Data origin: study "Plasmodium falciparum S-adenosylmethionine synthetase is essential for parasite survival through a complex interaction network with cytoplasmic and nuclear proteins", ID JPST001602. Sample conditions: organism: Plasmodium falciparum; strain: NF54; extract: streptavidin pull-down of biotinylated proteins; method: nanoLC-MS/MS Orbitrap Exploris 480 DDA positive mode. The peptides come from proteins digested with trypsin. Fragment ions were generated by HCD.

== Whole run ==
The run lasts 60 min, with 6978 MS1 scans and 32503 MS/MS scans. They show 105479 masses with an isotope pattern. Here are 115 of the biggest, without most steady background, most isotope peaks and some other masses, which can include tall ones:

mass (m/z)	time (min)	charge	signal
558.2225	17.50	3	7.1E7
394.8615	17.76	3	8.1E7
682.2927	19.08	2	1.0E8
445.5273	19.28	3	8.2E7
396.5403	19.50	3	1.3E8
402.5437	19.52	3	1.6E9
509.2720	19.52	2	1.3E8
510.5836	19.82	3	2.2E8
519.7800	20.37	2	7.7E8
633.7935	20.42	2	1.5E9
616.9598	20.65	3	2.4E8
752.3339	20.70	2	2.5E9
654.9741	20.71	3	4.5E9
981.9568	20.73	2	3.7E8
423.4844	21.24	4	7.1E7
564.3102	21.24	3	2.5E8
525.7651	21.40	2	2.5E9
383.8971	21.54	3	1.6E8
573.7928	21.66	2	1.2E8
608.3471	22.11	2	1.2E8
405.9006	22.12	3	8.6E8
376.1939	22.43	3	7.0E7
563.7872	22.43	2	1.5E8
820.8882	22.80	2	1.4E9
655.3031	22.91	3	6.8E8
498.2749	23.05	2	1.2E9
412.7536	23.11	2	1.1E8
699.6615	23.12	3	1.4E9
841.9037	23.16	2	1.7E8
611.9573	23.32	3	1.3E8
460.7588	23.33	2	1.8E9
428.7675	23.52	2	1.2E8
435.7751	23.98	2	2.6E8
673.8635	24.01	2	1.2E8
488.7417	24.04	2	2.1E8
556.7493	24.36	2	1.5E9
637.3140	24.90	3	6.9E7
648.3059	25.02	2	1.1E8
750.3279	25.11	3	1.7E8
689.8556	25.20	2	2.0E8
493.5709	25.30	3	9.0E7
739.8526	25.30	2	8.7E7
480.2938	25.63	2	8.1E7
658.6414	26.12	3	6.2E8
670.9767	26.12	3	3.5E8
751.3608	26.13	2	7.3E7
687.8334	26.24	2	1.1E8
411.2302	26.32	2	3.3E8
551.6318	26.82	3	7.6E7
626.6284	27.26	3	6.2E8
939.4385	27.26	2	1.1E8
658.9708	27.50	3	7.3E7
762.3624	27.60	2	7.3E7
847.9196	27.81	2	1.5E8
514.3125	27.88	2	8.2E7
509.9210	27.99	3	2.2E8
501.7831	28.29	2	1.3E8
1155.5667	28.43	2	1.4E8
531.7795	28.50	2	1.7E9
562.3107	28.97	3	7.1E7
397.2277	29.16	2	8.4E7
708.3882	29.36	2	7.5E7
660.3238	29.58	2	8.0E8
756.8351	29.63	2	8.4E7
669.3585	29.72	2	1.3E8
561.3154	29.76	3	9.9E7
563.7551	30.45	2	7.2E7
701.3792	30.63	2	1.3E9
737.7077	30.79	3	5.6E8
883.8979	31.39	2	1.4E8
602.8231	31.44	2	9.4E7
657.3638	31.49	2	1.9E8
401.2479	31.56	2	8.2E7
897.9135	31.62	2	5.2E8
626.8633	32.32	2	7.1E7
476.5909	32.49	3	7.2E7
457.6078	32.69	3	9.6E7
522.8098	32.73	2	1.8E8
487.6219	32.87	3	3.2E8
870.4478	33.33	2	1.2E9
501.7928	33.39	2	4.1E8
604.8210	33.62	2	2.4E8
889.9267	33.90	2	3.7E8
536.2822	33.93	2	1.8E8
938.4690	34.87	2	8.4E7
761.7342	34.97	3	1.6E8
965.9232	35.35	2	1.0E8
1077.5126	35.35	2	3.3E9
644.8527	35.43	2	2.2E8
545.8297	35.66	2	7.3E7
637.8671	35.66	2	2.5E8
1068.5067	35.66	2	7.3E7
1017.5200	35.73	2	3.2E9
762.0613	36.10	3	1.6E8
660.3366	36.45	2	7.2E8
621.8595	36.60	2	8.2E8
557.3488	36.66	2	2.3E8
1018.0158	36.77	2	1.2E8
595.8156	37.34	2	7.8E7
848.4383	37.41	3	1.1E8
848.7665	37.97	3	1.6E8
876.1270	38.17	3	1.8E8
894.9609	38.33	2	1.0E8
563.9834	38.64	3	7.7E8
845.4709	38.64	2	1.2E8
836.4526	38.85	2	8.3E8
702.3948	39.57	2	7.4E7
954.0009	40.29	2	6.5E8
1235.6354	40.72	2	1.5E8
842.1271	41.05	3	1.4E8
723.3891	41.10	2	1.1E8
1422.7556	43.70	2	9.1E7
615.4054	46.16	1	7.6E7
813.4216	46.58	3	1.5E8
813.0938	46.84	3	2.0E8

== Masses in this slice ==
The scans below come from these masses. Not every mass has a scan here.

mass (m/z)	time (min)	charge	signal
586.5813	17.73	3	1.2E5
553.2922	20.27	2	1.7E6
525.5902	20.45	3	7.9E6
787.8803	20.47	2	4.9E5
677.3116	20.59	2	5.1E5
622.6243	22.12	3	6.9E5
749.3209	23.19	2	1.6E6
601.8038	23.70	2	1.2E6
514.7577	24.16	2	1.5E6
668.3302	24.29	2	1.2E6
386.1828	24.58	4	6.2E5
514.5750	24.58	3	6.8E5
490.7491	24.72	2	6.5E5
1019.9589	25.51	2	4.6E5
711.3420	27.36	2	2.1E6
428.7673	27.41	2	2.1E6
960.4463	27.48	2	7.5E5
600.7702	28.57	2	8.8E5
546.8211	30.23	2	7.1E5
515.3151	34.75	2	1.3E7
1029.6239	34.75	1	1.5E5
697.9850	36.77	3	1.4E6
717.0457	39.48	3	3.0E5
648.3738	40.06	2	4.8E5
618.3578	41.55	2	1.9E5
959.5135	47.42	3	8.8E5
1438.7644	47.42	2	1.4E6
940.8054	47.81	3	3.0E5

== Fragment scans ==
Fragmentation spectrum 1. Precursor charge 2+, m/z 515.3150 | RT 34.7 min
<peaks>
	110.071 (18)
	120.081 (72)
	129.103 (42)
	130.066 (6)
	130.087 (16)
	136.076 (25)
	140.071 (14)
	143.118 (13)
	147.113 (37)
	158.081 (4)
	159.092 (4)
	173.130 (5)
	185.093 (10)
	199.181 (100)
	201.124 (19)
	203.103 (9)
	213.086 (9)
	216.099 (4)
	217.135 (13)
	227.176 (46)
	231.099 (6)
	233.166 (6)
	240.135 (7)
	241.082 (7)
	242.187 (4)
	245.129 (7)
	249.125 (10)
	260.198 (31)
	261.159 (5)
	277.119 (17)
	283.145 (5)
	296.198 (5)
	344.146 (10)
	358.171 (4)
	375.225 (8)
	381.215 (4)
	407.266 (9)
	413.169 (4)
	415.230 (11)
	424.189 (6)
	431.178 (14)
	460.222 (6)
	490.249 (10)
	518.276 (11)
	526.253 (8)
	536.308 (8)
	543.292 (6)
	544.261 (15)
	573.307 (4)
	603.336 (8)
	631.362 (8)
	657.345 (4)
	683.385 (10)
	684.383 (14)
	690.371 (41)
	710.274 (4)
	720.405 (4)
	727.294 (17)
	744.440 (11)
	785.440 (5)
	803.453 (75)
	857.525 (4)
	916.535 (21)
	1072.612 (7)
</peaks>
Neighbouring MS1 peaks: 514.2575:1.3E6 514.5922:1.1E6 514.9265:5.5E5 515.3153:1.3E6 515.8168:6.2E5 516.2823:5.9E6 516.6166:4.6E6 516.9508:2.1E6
Matched peaks: 147.113 (y1+) | 260.198 (y2+) | 375.225 (y3+) | 490.249 (y4+) | 603.336 (y5+) | 690.371 (y6+) | 803.453 (y7+) | 916.535 (y8+) | 227.176 (b2+) | 129.103 (y1-H2O+) | 130.087 (y1-NH3+) | 242.187 (y2-H2O+) | 785.440 (y7-H2O+) | 199.181 (a2+) | 173.130 (LS-CO internal) | 201.124 (LS internal) | 344.146 (LDD internal) | 431.178 (SLDD internal)
Best candidate: ILLSLDDIK
Assignment confidence: secure, 99%
Could also be: none close
Probable second peptide in the scan: ETPFTNILIHAYK, charge 3, m/z 516.28; its peaks: 231.099 (b2+) | 381.215 (y3+) | 518.276 (y4+) | 631.362 (y5+) | 744.440 (y6+) | 857.525 (y7+) | 1072.612 (y9+)

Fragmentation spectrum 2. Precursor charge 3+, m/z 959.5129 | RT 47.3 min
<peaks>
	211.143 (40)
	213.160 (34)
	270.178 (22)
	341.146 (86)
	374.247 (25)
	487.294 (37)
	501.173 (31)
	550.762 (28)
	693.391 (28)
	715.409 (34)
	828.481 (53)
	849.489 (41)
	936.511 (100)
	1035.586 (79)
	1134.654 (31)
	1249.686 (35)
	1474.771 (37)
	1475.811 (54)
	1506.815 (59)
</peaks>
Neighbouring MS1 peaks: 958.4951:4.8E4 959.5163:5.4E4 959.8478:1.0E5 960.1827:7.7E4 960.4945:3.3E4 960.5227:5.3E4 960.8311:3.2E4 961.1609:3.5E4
Matched peaks: 374.247 (y3+) | 693.391 (y6+) | 849.489 (y8+) | 936.511 (y9+) | 1035.586 (y10+) | 1134.654 (y11+) | 1249.686 (y12+) | 1474.771 (y14+) | 213.160 (b2+) | 715.409 (b6+) | 828.481 (b7+) | 211.143 (PI internal) | 341.146 (PQD internal) | 487.294 (PIYL internal)
Best candidate: LVEPIYLVDISC(cam)PQDVVSGVYGVLNK
Assignment confidence: probable, 90%
Could also be: none close

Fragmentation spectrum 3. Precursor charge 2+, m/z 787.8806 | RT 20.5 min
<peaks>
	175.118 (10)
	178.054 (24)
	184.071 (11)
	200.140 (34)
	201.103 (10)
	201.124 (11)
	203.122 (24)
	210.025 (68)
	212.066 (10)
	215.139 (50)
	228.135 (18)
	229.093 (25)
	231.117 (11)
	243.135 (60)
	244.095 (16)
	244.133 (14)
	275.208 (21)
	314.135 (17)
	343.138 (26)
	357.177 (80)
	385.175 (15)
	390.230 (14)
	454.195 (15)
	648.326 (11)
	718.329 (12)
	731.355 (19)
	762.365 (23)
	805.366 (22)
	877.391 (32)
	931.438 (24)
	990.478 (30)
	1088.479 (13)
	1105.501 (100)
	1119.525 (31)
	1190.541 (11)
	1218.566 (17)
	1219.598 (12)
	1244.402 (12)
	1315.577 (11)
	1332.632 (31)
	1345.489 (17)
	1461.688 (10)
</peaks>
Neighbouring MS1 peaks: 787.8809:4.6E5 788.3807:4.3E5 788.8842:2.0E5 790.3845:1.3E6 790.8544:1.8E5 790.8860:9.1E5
Matched peaks: 275.208 (y2+) | 390.230 (y3+) | 648.326 (y5+) | 762.365 (y6+) | 877.391 (y7+) | 990.478 (y8+) | 1105.501 (y9+) | 1332.632 (y11+) | 1461.688 (y12+) | 243.135 (b2+) | 357.177 (b3+) | 1088.479 (y9-NH3+) | 215.139 (a2+) | 200.140 (NI-CO internal) | 228.135 (NI internal) | 244.095 (EN internal)
Best candidate: IENIDLDNEEDKK
Assignment confidence: secure, 99%
Could also be: none close

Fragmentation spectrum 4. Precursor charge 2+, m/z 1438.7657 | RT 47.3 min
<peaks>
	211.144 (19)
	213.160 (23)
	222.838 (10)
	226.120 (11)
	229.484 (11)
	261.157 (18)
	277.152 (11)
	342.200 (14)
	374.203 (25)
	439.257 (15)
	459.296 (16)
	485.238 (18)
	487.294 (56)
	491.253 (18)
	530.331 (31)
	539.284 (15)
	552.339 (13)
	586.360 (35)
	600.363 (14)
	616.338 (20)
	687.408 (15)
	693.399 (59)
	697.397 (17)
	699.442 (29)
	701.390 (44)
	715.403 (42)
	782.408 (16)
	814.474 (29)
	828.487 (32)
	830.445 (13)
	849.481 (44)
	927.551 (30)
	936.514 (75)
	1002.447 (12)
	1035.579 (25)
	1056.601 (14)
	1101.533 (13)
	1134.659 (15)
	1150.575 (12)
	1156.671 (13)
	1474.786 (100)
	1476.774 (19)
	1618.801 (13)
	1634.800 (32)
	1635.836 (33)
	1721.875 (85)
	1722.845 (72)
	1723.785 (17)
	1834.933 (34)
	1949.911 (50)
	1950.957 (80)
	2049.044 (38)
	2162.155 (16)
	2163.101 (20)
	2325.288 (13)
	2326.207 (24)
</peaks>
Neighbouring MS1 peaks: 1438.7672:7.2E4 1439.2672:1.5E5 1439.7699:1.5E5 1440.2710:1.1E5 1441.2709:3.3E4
The same neutral mass as scan 2, in a different charge state and at about the same time. Recurring here: that scan's b6+, b7+, y6+, y8+, y9+, y10+, y11+ and y14+.
Matched peaks: 261.157 (y2+) | 530.331 (y5+) | 693.399 (y6+) | 849.481 (y8+) | 936.514 (y9+) | 1035.579 (y10+) | 1134.659 (y11+) | 1474.786 (y14+) | 1634.800 (y15+) | 1721.875 (y16+) | 1834.933 (y17+) | 2049.044 (y19+) | 2162.155 (y20+) | 213.160 (b2+) | 342.200 (b3+) | 439.257 (b4+) | 552.339 (b5+) | 715.403 (b6+) | 828.487 (b7+) | 927.551 (b8+) | 697.397 (b6-H2O+) | 687.408 (a6+) | 211.144 (PI internal) | 226.120 (PQ internal) | 277.152 (IY internal) | 487.294 (PIYL internal) | 491.253 (YLVD internal) | 539.284 (PQDVV internal) | 586.360 (PIYLV internal) | 701.390 (PIYLVD internal)
Best candidate: LVEPIYLVDISC(cam)PQDVVSGVYGVLNK
Assignment confidence: secure, 99%
Could also be: none close

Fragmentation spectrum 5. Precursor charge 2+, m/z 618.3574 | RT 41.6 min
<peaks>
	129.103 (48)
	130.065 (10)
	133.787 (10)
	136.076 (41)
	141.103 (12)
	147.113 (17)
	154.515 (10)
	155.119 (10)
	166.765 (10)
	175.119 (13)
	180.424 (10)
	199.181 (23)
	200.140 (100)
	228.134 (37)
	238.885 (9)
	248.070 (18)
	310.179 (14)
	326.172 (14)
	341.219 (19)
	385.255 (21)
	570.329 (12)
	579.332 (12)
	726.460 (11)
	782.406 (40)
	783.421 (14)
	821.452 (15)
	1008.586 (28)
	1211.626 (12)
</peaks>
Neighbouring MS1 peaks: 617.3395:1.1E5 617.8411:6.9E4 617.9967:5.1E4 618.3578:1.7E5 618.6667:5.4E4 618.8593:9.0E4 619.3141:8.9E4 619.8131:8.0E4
Matched peaks: 147.113 (y1+) | 310.179 (y2+) | 570.329 (y4+) | 782.406 (y6+) | 1008.586 (y8+) | 228.134 (b2+) | 341.219 (b3+) | 129.103 (y1-H2O+) | 200.140 (a2+) | 326.172 (LPD internal) | 136.076 (immonium Y)
Best candidate: NILLPDLFYK
Assignment confidence: secure, 99%
Could also be: none close

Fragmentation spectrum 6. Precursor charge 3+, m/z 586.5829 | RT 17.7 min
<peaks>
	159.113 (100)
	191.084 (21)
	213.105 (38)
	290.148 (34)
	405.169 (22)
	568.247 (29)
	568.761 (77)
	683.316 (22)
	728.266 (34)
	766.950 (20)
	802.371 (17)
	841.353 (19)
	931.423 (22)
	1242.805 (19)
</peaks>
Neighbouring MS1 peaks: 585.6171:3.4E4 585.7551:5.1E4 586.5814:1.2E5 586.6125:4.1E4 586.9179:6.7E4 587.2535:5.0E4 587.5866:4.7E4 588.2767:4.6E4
Matched peaks: 290.148 (y2+) | 405.169 (y3+) | 568.247 (y4+) | 728.266 (y5+) | 841.353 (y6+) | 802.371 (b7+) | 159.113 (a2+)
Best candidate: SVDQKEDDLC(cam)YDDR
Assignment confidence: probable, 90%
Could also be: none close

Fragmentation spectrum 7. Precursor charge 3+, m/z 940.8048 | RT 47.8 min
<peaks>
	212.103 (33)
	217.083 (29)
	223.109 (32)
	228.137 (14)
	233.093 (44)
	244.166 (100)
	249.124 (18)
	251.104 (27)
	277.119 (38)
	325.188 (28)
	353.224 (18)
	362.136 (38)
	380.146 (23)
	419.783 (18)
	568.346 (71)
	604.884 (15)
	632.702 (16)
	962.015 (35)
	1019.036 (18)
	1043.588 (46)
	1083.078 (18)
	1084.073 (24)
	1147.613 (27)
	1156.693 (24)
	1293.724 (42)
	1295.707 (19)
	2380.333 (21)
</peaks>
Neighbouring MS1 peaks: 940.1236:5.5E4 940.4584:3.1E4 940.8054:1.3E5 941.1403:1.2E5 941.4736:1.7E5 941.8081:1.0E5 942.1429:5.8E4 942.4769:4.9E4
Matched peaks: 244.166 (y2+) | 568.346 (y5+) | 1043.588 (y10+) | 1293.724 (y12+) | 962.015 (y17++) | 1083.078 (y19++) | 1147.613 (y20++) | 251.104 (b2+) | 380.146 (b3+) | 233.093 (b2-H2O+) | 362.136 (b3-H2O+) | 223.109 (a2+) | 212.103 (PN internal) | 217.083 (SE internal) | 228.137 (LN internal) | 249.124 (EF-CO internal) | 277.119 (EF internal) | 325.188 (LPN internal)
Best candidate: YSEFEELNC(cam)ELLHLGFSALPNLPK
Assignment confidence: probable, 90%
Could also be: none close

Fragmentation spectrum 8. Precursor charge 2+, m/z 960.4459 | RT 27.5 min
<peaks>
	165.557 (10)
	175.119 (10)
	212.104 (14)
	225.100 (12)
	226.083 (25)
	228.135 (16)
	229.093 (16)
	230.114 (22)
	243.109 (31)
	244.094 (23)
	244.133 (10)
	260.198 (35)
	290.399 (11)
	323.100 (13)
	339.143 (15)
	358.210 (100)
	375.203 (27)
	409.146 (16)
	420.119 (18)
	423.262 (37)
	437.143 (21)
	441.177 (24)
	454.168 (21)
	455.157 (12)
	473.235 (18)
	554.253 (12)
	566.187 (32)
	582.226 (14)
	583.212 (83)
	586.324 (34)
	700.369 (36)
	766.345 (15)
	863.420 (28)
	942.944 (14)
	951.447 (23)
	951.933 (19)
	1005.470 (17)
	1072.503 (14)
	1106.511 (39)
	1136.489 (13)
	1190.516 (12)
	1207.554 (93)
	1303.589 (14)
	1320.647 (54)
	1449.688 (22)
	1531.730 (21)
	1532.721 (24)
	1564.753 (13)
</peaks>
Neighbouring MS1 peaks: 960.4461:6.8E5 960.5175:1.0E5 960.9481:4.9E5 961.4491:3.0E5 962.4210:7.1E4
Matched peaks: 260.198 (y2+) | 423.262 (y3+) | 586.324 (y4+) | 700.369 (y5+) | 863.420 (y6+) | 1106.511 (y8+) | 1207.554 (y9+) | 1320.647 (y10+) | 1449.688 (y11+) | 243.109 (b2+) | 1190.516 (y9-NH3+) | 225.100 (b2-H2O+) | 226.083 (b2-NH3+) | 339.143 (b3-H2O+) | 454.168 (b4-NH3+) | 582.226 (b5-H2O+) | 583.212 (b5-NH3+) | 951.447 (prec-H2O++) | 951.933 (prec-NH3++) | 229.093 (NN internal) | 244.094 (NE internal) | 441.177 (YNY internal)
Best candidate: QNNNEITNEYNYYIK
Assignment confidence: secure, 99%
Could also be: none close

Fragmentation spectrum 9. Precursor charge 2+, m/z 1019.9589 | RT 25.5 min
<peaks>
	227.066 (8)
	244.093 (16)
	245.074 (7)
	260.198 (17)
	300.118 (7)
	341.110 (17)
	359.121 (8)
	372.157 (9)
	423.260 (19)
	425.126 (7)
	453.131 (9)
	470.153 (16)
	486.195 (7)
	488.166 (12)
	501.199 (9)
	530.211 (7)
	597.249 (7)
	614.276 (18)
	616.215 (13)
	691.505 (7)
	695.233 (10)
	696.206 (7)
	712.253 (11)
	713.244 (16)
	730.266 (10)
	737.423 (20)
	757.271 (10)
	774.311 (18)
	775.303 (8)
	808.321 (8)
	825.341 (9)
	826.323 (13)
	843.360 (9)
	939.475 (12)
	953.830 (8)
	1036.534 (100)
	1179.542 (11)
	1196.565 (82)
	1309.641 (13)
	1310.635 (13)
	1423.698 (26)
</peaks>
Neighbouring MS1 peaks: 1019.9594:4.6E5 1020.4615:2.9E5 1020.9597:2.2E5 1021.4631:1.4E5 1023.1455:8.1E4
Matched peaks: 260.198 (y2+) | 423.260 (y3+) | 737.423 (y6+) | 939.475 (y8+) | 1036.534 (y9+) | 1196.565 (y10+) | 1309.641 (y11+) | 1423.698 (y12+) | 245.074 (b2+) | 359.121 (b3+) | 488.166 (b4+) | 616.215 (b5+) | 730.266 (b6+) | 843.360 (b7+) | 1179.542 (y10-NH3+) | 227.066 (b2-H2O+) | 341.110 (b3-H2O+) | 470.153 (b4-H2O+) | 712.253 (b6-H2O+) | 713.244 (b6-NH3+) | 825.341 (b7-H2O+) | 826.323 (b7-NH3+) | 244.093 (NE internal) | 300.118 (PSD internal) | 486.195 (NEQN internal) | 501.199 (PSDSN internal) | 614.276 (PSDSNI internal) | 1310.635 (y11+ isotope)
Best candidate: EDNEQNIC(cam)PSDSNIYLK
Assignment confidence: secure, 99%
Could also be: none close

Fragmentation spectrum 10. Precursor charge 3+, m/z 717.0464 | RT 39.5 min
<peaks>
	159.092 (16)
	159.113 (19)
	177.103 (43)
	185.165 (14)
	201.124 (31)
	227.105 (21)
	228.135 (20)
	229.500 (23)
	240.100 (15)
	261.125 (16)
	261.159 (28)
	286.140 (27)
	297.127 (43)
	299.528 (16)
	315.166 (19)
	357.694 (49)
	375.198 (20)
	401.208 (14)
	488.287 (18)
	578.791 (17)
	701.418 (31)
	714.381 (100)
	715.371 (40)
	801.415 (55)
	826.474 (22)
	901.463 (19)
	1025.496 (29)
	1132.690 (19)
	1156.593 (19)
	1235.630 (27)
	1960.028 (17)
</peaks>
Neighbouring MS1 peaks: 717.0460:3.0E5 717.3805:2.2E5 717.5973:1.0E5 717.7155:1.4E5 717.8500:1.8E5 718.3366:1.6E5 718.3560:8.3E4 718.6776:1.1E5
Matched peaks: 261.159 (y2+) | 375.198 (y3+) | 488.287 (y4+) | 714.381 (y6+) | 357.694 (y6++) | 801.415 (y7+) | 401.208 (y7++) | 826.474 (b7+) | 1235.630 (b10+)
Best candidate: LKLDNIEFFDISPELNNK
Assignment confidence: probable, 90%
Could also be: none close

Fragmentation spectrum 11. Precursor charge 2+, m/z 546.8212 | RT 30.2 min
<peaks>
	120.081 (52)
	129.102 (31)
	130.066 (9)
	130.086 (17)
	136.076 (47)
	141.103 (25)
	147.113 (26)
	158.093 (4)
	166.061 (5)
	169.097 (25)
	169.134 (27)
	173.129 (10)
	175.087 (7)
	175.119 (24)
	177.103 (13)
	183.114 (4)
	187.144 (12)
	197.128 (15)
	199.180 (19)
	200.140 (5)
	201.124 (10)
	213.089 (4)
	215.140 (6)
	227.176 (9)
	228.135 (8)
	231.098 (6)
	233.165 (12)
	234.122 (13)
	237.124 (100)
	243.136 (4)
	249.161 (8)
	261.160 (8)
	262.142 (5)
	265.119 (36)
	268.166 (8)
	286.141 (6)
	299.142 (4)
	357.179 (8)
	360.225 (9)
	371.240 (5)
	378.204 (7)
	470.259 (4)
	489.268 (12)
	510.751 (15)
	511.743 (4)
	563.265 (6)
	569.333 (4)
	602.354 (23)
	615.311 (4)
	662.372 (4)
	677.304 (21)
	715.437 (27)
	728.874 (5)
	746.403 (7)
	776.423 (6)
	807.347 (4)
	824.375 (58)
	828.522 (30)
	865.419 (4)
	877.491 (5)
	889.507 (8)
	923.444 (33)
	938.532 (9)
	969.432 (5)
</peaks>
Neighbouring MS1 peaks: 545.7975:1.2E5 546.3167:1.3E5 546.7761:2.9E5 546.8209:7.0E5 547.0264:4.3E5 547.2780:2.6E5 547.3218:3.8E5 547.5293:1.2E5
Matched peaks: 147.113 (y1+) | 360.225 (y3+) | 489.268 (y4+) | 602.354 (y5+) | 715.437 (y6+) | 828.522 (y7+) | 265.119 (b2+) | 378.204 (b3+) | 129.102 (y1-H2O+) | 130.086 (y1-NH3+) | 237.124 (a2+) | 357.179 (LEN internal) | 470.259 (ILEN internal) | 136.076 (immonium Y)
Best candidate: TYIILENVK
Assignment confidence: secure, 99%
Could also be: none close

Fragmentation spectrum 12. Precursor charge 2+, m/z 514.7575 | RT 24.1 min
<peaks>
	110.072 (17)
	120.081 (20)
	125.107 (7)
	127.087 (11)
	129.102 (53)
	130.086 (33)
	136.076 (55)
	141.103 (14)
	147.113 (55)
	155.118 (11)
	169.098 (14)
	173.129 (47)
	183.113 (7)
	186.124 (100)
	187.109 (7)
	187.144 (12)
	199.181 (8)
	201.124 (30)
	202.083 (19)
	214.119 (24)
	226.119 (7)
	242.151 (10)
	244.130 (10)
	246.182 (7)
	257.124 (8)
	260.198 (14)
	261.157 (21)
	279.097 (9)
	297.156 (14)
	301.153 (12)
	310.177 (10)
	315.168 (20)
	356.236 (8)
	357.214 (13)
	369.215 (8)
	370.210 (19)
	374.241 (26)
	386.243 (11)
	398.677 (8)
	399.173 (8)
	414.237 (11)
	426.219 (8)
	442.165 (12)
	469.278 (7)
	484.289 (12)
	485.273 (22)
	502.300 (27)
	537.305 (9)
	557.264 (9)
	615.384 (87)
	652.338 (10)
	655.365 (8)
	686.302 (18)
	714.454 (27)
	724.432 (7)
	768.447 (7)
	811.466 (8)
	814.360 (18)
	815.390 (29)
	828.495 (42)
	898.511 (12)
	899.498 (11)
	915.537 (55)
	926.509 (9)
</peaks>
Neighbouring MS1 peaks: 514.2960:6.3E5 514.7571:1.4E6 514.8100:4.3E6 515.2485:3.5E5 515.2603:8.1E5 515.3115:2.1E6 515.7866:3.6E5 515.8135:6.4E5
Matched peaks: 147.113 (y1+) | 261.157 (y2+) | 374.241 (y3+) | 537.305 (y4+) | 652.338 (y5+) | 815.390 (y6+) | 214.119 (b2+) | 129.102 (y1-H2O+) | 130.086 (y1-NH3+) | 244.130 (y2-NH3+) | 357.214 (y3-NH3+) | 186.124 (a2+) | 442.165 (YDY internal) | 136.076 (immonium Y)
Best candidate: NVYDYLNK
Assignment confidence: secure, 99%
Could also be: none close
Probable second peptide in the scan: LSNVLQQVK, charge 2, m/z 514.81; its peaks: 201.124 (b2+) | 246.182 (y2+) | 315.168 (b3+) | 414.237 (b4+) | 502.300 (y4+) | 615.384 (y5+) | 714.454 (y6+) | 828.495 (y7+)

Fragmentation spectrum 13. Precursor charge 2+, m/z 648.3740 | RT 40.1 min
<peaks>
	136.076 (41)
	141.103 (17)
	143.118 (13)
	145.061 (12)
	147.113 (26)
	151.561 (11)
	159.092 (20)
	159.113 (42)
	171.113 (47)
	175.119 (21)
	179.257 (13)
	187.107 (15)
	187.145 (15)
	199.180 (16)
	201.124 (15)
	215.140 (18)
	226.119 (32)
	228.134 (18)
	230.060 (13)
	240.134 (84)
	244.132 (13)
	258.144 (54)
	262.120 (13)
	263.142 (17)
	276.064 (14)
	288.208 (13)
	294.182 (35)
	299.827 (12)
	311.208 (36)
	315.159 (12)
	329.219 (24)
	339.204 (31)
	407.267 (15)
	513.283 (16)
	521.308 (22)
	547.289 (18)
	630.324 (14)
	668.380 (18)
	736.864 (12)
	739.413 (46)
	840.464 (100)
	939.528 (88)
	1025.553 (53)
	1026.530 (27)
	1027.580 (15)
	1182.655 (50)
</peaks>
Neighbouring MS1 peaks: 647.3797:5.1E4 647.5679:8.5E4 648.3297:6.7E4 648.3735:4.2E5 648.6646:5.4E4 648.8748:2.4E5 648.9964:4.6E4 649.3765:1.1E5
Matched peaks: 147.113 (y1+) | 294.182 (y2+) | 407.267 (y3+) | 521.308 (y4+) | 668.380 (y5+) | 739.413 (y6+) | 840.464 (y7+) | 939.528 (y8+) | 1182.655 (y11+) | 171.113 (b2+) | 258.144 (b3+) | 240.134 (b3-H2O+) | 339.204 (b4-H2O+) | 143.118 (a2+) | 145.061 (GS internal) | 159.113 (SV-CO internal) | 187.107 (SV internal) | 201.124 (VT internal) | 226.119 (GSV-H2O internal) | 228.134 (NI internal) | 244.132 (GSV internal) | 262.120 (FN internal)
Best candidate: IGSVVTAFNIFK
Assignment confidence: secure, 99%
Could also be: none close

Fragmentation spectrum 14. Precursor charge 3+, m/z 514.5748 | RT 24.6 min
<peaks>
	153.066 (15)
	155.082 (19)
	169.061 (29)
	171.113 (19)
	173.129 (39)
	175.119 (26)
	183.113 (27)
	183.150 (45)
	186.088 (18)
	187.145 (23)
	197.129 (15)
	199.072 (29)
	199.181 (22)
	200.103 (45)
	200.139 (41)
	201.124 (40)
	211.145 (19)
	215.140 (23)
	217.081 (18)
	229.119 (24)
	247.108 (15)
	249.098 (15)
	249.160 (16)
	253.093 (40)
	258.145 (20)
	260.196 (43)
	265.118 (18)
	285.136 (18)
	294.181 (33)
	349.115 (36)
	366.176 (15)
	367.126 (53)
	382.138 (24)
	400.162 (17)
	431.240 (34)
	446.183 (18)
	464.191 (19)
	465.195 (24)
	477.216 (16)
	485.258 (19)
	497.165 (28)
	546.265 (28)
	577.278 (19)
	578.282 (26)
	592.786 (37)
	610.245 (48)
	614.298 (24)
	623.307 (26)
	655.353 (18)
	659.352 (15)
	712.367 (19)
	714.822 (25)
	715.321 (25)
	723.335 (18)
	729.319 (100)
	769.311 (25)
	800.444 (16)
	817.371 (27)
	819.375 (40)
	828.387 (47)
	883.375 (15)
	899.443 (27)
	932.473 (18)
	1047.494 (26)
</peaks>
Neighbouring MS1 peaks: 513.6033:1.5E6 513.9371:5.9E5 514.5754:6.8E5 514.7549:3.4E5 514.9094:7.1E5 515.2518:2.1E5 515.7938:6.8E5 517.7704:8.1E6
Matched peaks: 294.181 (y2+) | 431.240 (y3+) | 546.265 (y4+) | 659.352 (y5+) | 819.375 (y6+) | 932.473 (y7+) | 1047.494 (y8+) | 592.786 (y9++) | 714.822 (y11++) | 229.119 (b2+) | 610.245 (b5+) | 723.335 (b6+) | 883.375 (b7+) | 477.216 (b4-H2O+) | 201.124 (a2+) | 366.176 (HDI internal) | 382.138 (DEH internal) | 400.162 (DHF internal) | 497.165 (DEHD internal) | 715.321 (y11++ isotope)
Best candidate: LDEHDIC(cam)IDHFK
Assignment confidence: secure, 99%
Could also be: none close

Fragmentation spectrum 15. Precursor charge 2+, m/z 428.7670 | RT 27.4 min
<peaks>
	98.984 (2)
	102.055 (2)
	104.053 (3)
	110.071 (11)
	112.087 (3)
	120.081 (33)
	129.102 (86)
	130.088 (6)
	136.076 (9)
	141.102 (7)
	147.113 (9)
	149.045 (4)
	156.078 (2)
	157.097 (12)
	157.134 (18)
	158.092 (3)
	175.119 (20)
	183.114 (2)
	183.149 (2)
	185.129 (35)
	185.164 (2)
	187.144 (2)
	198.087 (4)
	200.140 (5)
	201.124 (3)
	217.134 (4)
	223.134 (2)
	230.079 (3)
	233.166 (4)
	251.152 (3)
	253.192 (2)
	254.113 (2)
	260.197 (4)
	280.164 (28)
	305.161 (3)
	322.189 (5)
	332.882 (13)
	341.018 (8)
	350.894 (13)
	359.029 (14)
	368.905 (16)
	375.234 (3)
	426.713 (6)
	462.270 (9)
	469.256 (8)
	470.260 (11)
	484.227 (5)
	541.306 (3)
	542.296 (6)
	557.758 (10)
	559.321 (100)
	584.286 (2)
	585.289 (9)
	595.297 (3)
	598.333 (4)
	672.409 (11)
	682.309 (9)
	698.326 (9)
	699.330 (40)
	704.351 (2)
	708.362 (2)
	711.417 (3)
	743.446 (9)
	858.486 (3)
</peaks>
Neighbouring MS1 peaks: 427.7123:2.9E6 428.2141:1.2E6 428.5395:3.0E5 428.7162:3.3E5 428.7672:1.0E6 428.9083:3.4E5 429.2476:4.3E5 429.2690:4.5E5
Matched peaks: 175.119 (y1+) | 375.234 (y3+) | 462.270 (y4+) | 559.321 (y5+) | 280.164 (y5++) | 672.409 (y6+) | 743.446 (y7+) | 185.129 (b2+) | 158.092 (y1-NH3+) | 541.306 (y5-H2O+) | 542.296 (y5-NH3+) | 157.134 (a2+) | 112.087 (immonium R-NH3)
Best candidate: LAIPSSLR
Assignment confidence: secure, 99%
Could also be: none close

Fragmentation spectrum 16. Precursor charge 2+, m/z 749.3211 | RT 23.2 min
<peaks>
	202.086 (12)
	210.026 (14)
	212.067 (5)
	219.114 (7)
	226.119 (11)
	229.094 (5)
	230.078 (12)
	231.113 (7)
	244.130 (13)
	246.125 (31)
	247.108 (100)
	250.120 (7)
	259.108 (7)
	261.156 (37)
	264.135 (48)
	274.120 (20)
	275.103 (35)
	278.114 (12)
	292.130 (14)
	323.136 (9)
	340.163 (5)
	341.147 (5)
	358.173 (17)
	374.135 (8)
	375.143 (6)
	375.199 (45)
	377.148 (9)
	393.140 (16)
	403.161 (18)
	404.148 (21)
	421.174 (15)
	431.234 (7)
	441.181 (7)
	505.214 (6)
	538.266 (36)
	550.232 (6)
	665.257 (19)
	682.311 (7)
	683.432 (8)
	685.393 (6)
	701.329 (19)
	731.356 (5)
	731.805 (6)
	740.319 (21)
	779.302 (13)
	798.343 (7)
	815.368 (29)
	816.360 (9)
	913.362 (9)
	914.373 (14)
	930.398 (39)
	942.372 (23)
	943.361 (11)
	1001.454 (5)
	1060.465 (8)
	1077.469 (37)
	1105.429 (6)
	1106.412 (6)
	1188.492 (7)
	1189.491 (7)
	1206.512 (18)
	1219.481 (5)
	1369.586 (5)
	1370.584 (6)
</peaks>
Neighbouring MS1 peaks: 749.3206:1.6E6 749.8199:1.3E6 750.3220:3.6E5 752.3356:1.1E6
Matched peaks: 261.156 (y2+) | 375.199 (y3+) | 538.266 (y4+) | 701.329 (y5+) | 815.368 (y6+) | 930.398 (y7+) | 1077.469 (y8+) | 1206.512 (y9+) | 1369.586 (y10+) | 292.130 (b2+) | 421.174 (b3+) | 244.130 (y2-NH3+) | 358.173 (y3-NH3+) | 798.343 (y6-NH3+) | 913.362 (y7-NH3+) | 1188.492 (y9-H2O+) | 1189.491 (y9-NH3+) | 274.120 (b2-H2O+) | 275.103 (b2-NH3+) | 403.161 (b3-H2O+) | 404.148 (b3-NH3+) | 550.232 (b4-H2O+) | 665.257 (b5-H2O+) | 779.302 (b6-H2O+) | 942.372 (b7-H2O+) | 943.361 (b7-NH3+) | 1105.429 (b8-H2O+) | 1106.412 (b8-NH3+) | 1219.481 (b9-H2O+) | 264.135 (a2+) | 740.319 (prec-H2O++) | 229.094 (NN internal) | 230.078 (DN internal) | 250.120 (NY-CO internal) | 278.114 (NY internal) | 377.148 (FDN internal) | 393.140 (DNY internal) | 441.181 (NYY internal) | 1370.584 (y10+ isotope)
Best candidate: QYEFDNYYNNK
Assignment confidence: secure, 99%
Could also be: none close

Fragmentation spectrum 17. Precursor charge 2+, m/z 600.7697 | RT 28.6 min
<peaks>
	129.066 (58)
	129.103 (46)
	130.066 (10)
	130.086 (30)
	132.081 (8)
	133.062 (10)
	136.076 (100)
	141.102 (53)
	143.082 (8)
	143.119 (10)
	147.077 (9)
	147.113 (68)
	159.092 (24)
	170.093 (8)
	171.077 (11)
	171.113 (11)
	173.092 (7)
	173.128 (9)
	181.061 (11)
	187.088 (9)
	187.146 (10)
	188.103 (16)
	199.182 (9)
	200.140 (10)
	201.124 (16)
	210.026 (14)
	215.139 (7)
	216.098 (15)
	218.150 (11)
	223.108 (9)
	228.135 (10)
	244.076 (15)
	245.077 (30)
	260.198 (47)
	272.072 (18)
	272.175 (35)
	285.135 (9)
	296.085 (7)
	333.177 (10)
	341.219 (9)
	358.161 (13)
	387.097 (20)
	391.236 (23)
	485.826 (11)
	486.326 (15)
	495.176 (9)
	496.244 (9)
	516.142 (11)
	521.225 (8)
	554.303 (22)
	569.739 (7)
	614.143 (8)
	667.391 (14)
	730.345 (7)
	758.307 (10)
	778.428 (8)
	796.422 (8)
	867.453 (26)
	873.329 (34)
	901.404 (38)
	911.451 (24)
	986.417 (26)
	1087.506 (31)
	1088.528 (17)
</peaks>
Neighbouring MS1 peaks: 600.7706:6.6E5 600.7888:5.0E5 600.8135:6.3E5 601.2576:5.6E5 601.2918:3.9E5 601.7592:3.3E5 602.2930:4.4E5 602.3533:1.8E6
Matched peaks: 147.113 (y1+) | 260.198 (y2+) | 391.236 (y3+) | 554.303 (y4+) | 667.391 (y5+) | 796.422 (y6+) | 911.451 (y7+) | 129.103 (y1-H2O+) | 130.086 (y1-NH3+) | 778.428 (y6-H2O+) | 272.072 (b2-H2O+) | 387.097 (b3-H2O+) | 516.142 (b4-H2O+) | 358.161 (DEL internal) | 521.225 (DELY internal) | 136.076 (immonium Y)
Best candidate: EC(cam)DELYMLK
Assignment confidence: secure, 99%
Could also be: none close
Probable second peptide in the scan: LWGNSFYDAK, charge 2, m/z 600.79; its peaks: 218.150 (y2+) | 333.177 (y3+) | 496.244 (y4+) | 730.345 (y6+) | 901.404 (y8+)

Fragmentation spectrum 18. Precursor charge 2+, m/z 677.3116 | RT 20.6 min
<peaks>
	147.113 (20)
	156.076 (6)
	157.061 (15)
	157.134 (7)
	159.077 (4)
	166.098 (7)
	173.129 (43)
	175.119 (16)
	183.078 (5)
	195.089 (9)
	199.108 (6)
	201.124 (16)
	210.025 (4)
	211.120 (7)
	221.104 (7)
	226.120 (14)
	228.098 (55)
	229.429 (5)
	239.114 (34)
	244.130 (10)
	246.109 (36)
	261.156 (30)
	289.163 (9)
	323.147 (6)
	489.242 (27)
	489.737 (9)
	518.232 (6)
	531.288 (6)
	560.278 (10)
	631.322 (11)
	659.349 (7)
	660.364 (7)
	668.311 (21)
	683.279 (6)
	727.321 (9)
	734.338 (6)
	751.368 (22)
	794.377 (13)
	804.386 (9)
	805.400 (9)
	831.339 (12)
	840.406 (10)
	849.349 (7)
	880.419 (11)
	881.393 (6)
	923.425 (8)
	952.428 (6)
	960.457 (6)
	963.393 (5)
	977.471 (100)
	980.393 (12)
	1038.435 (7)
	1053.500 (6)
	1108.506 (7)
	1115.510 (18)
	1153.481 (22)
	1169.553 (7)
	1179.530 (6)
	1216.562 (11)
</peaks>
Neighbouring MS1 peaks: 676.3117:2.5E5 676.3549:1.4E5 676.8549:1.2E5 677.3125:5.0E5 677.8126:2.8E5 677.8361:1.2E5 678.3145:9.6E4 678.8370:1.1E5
Matched peaks: 147.113 (y1+) | 261.156 (y2+) | 794.377 (y7+) | 1115.510 (y10+) | 1216.562 (y11+) | 239.114 (b2+) | 849.349 (b8+) | 980.393 (b9+) | 244.130 (y2-NH3+) | 923.425 (y8-H2O+) | 221.104 (b2-H2O+) | 831.339 (b8-H2O+) | 211.120 (a2+) | 668.311 (prec-H2O++)
Best candidate: HTSSFDSSMLNK
Assignment confidence: secure, 99%
Could also be: none close

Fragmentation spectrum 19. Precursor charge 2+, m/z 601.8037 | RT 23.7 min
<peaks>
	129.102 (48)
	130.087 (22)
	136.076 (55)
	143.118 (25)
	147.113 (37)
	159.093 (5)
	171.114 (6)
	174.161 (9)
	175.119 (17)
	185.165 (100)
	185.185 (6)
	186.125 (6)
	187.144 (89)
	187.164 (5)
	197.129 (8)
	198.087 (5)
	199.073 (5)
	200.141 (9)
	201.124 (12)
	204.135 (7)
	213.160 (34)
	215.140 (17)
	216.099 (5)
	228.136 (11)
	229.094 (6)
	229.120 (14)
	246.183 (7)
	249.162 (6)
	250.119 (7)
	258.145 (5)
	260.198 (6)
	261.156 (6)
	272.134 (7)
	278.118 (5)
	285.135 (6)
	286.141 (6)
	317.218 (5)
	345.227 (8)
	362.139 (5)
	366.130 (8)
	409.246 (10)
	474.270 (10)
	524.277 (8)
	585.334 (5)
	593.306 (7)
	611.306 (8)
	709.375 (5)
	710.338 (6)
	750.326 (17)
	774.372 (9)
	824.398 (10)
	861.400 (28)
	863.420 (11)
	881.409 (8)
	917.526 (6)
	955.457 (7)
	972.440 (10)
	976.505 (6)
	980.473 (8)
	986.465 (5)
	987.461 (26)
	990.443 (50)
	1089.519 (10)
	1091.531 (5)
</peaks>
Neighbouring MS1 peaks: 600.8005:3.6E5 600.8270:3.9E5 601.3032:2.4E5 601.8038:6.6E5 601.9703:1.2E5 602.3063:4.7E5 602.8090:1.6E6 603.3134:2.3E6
Matched peaks: 147.113 (y1+) | 246.183 (y2+) | 409.246 (y3+) | 524.277 (y4+) | 611.306 (y5+) | 774.372 (y6+) | 861.400 (y7+) | 990.443 (y8+) | 1089.519 (y9+) | 213.160 (b2+) | 129.102 (y1-H2O+) | 130.087 (y1-NH3+) | 972.440 (y8-H2O+) | 185.165 (a2+) | 201.124 (VE-CO internal) | 229.120 (VE internal) | 366.130 (YSD internal) | 136.076 (immonium Y)
Best candidate: LVESYSDYVK
Assignment confidence: secure, 99%
Could also be: none close

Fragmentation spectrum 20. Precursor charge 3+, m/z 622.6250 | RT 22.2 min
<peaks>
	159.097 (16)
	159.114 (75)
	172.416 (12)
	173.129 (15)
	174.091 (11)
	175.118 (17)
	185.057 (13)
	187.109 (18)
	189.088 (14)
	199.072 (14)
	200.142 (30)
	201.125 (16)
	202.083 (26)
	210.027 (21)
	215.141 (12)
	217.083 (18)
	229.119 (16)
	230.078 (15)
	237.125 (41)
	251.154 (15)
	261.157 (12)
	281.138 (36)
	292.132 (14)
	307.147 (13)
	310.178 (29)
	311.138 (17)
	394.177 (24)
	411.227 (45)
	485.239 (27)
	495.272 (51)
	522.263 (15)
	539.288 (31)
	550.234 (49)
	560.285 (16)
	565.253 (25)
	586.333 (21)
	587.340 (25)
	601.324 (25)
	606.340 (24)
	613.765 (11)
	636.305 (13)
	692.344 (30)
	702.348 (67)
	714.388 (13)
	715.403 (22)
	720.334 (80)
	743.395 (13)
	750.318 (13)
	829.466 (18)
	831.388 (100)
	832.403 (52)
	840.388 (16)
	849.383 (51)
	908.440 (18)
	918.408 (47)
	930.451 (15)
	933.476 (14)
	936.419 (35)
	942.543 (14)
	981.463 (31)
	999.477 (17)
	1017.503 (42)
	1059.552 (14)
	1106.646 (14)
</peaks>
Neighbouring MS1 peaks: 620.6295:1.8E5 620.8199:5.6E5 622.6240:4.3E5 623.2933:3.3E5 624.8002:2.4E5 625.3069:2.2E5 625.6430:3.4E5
Matched peaks: 310.178 (y2+) | 411.227 (y3+) | 539.288 (y4+) | 702.348 (y5+) | 831.388 (y6+) | 930.451 (y7+) | 1017.503 (y8+) | 550.234 (b4+) | 311.138 (b5++) | 720.334 (b6+) | 849.383 (b7+) | 936.419 (b8+) | 522.263 (y4-NH3+) | 999.477 (y8-H2O+) | 565.253 (y9-NH3++) | 918.408 (b8-H2O+) | 692.344 (a6+)
Best candidate: YRDDAVESVEYQTYK
Assignment confidence: secure, 99%
Could also be: none close

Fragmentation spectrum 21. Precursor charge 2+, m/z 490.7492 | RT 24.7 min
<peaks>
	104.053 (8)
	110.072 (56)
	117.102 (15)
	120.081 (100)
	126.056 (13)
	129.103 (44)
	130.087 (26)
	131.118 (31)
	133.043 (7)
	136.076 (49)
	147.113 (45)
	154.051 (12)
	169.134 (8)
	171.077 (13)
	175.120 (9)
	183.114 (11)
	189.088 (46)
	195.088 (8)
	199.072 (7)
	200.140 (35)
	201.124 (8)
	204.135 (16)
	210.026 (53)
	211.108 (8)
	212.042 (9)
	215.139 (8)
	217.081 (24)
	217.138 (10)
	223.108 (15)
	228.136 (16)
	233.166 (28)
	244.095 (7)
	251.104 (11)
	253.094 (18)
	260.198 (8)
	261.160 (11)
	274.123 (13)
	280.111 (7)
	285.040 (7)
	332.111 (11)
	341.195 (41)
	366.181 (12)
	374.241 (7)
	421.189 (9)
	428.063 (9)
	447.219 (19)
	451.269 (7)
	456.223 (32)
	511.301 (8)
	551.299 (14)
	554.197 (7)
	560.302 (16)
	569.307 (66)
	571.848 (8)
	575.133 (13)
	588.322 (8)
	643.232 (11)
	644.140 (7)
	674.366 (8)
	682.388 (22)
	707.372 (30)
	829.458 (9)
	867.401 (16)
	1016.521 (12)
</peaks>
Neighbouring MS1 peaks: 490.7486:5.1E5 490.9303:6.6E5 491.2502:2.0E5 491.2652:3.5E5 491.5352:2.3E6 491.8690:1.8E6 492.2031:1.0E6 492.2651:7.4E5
Matched peaks: 147.113 (y1+) | 447.219 (y4+) | 560.302 (y5+) | 707.372 (y6+) | 867.401 (y7+) | 274.123 (b2+) | 421.189 (b3+) | 129.103 (y1-H2O+) | 130.087 (y1-NH3+) | 120.081 (immonium F) | 133.043 (immonium C(cam))
Best candidate: LC(cam)FIGNEK
Assignment confidence: secure, 99%
Could also be: none close
Probable second peptide in the scan: VQNINDLYHNIK, charge 3, m/z 490.93; its peaks: 228.136 (b2+) | 260.198 (y2+) | 374.241 (y3+) | 511.301 (y4+) | 569.307 (b5+) | 1016.521 (y8+)

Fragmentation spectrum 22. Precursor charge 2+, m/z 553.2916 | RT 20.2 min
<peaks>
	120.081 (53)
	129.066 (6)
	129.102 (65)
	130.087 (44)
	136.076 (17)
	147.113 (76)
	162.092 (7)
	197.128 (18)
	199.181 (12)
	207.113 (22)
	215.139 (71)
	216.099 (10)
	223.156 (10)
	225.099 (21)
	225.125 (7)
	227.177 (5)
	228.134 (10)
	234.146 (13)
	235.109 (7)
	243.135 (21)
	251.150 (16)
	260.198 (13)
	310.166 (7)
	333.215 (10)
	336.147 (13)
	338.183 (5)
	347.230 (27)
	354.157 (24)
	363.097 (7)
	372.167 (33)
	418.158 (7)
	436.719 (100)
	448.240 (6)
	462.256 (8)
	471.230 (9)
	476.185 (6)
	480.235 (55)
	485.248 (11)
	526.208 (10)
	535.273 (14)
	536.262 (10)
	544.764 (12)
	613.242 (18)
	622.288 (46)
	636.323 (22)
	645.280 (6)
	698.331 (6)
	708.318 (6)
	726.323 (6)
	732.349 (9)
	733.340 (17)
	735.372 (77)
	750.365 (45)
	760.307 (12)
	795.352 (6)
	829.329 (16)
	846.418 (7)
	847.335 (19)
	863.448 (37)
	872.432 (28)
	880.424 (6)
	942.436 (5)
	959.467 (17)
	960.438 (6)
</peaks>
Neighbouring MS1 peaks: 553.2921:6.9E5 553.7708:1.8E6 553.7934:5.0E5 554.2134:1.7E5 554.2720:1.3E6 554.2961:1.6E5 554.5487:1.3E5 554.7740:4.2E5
Matched peaks: 147.113 (y1+) | 234.146 (y2+) | 333.215 (y3+) | 448.240 (y4+) | 535.273 (y5+) | 636.323 (y6+) | 750.365 (y7+) | 863.448 (y8+) | 243.135 (b2+) | 872.432 (b8+) | 959.467 (b9+) | 129.102 (y1-H2O+) | 130.087 (y1-NH3+) | 732.349 (y7-H2O+) | 733.340 (y7-NH3+) | 846.418 (y8-NH3+) | 225.125 (b2-H2O+) | 942.436 (b9-NH3+) | 215.139 (a2+) | 418.158 (NTSD internal)
Best candidate: EIINTSDVSK
Assignment confidence: secure, 99%
Could also be: none close
Probable second peptide in the scan: FSHLC(cam)DSLK, charge 2, m/z 553.77; its peaks: 235.109 (b2+) | 260.198 (y2+) | 347.230 (y3+) | 372.167 (b3+) | 462.256 (y4+) | 485.248 (b4+) | 622.288 (y5+) | 645.280 (b5+) | 735.372 (y6+) | 760.307 (b6+)

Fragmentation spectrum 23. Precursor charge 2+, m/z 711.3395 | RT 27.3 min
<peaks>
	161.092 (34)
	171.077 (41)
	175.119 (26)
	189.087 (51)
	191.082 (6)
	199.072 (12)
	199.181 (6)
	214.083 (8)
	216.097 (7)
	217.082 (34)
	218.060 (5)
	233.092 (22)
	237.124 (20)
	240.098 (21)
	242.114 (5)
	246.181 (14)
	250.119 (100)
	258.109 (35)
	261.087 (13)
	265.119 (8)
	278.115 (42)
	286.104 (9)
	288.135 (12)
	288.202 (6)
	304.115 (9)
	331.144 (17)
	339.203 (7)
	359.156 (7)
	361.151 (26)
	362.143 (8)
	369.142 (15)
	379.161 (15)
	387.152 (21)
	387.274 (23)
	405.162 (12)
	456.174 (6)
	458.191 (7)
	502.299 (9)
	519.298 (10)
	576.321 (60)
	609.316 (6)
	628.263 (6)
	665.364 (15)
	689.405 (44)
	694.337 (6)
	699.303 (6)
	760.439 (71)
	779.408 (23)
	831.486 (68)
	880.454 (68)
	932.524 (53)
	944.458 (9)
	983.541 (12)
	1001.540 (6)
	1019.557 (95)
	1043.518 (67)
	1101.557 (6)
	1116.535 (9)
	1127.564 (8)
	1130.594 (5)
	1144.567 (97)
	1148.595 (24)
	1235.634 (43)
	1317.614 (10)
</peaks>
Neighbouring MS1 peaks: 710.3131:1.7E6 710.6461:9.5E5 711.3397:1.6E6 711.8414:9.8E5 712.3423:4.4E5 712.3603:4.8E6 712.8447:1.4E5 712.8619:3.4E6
Matched peaks: 175.119 (y1+) | 288.202 (y2+) | 387.274 (y3+) | 502.299 (y4+) | 665.364 (y5+) | 779.408 (y6+) | 880.454 (y7+) | 1043.518 (y8+) | 1144.567 (y9+) | 278.115 (b2+) | 379.161 (b3+) | 261.087 (b2-NH3+) | 361.151 (b3-H2O+) | 250.119 (a2+)
Best candidate: NYTYTNYDVLR
Assignment confidence: secure, 99%
Could also be: none close

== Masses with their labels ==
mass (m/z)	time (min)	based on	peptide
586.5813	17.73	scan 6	SVDQKEDDLC(cam)YDDR
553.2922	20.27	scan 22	EIINTSDVSK
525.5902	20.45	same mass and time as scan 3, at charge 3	IENIDLDNEEDKK
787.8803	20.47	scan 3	IENIDLDNEEDKK
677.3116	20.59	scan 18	HTSSFDSSMLNK
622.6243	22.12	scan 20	YRDDAVESVEYQTYK
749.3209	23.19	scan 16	QYEFDNYYNNK
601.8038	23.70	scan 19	LVESYSDYVK
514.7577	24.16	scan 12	NVYDYLNK
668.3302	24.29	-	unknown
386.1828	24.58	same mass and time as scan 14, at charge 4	LDEHDIC(cam)IDHFK
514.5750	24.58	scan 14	LDEHDIC(cam)IDHFK
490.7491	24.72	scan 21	LC(cam)FIGNEK
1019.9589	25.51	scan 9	EDNEQNIC(cam)PSDSNIYLK
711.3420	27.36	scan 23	NYTYTNYDVLR
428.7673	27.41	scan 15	LAIPSSLR
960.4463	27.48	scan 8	QNNNEITNEYNYYIK
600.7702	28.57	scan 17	EC(cam)DELYMLK
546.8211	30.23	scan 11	TYIILENVK
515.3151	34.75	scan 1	ILLSLDDIK
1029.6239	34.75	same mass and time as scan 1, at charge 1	ILLSLDDIK
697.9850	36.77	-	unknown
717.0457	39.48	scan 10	LKLDNIEFFDISPELNNK
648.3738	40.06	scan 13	IGSVVTAFNIFK
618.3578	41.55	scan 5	NILLPDLFYK
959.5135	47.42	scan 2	LVEPIYLVDISC(cam)PQDVVSGVYGVLNK
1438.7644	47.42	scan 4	LVEPIYLVDISC(cam)PQDVVSGVYGVLNK
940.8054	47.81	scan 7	YSEFEELNC(cam)ELLHLGFSALPNLPK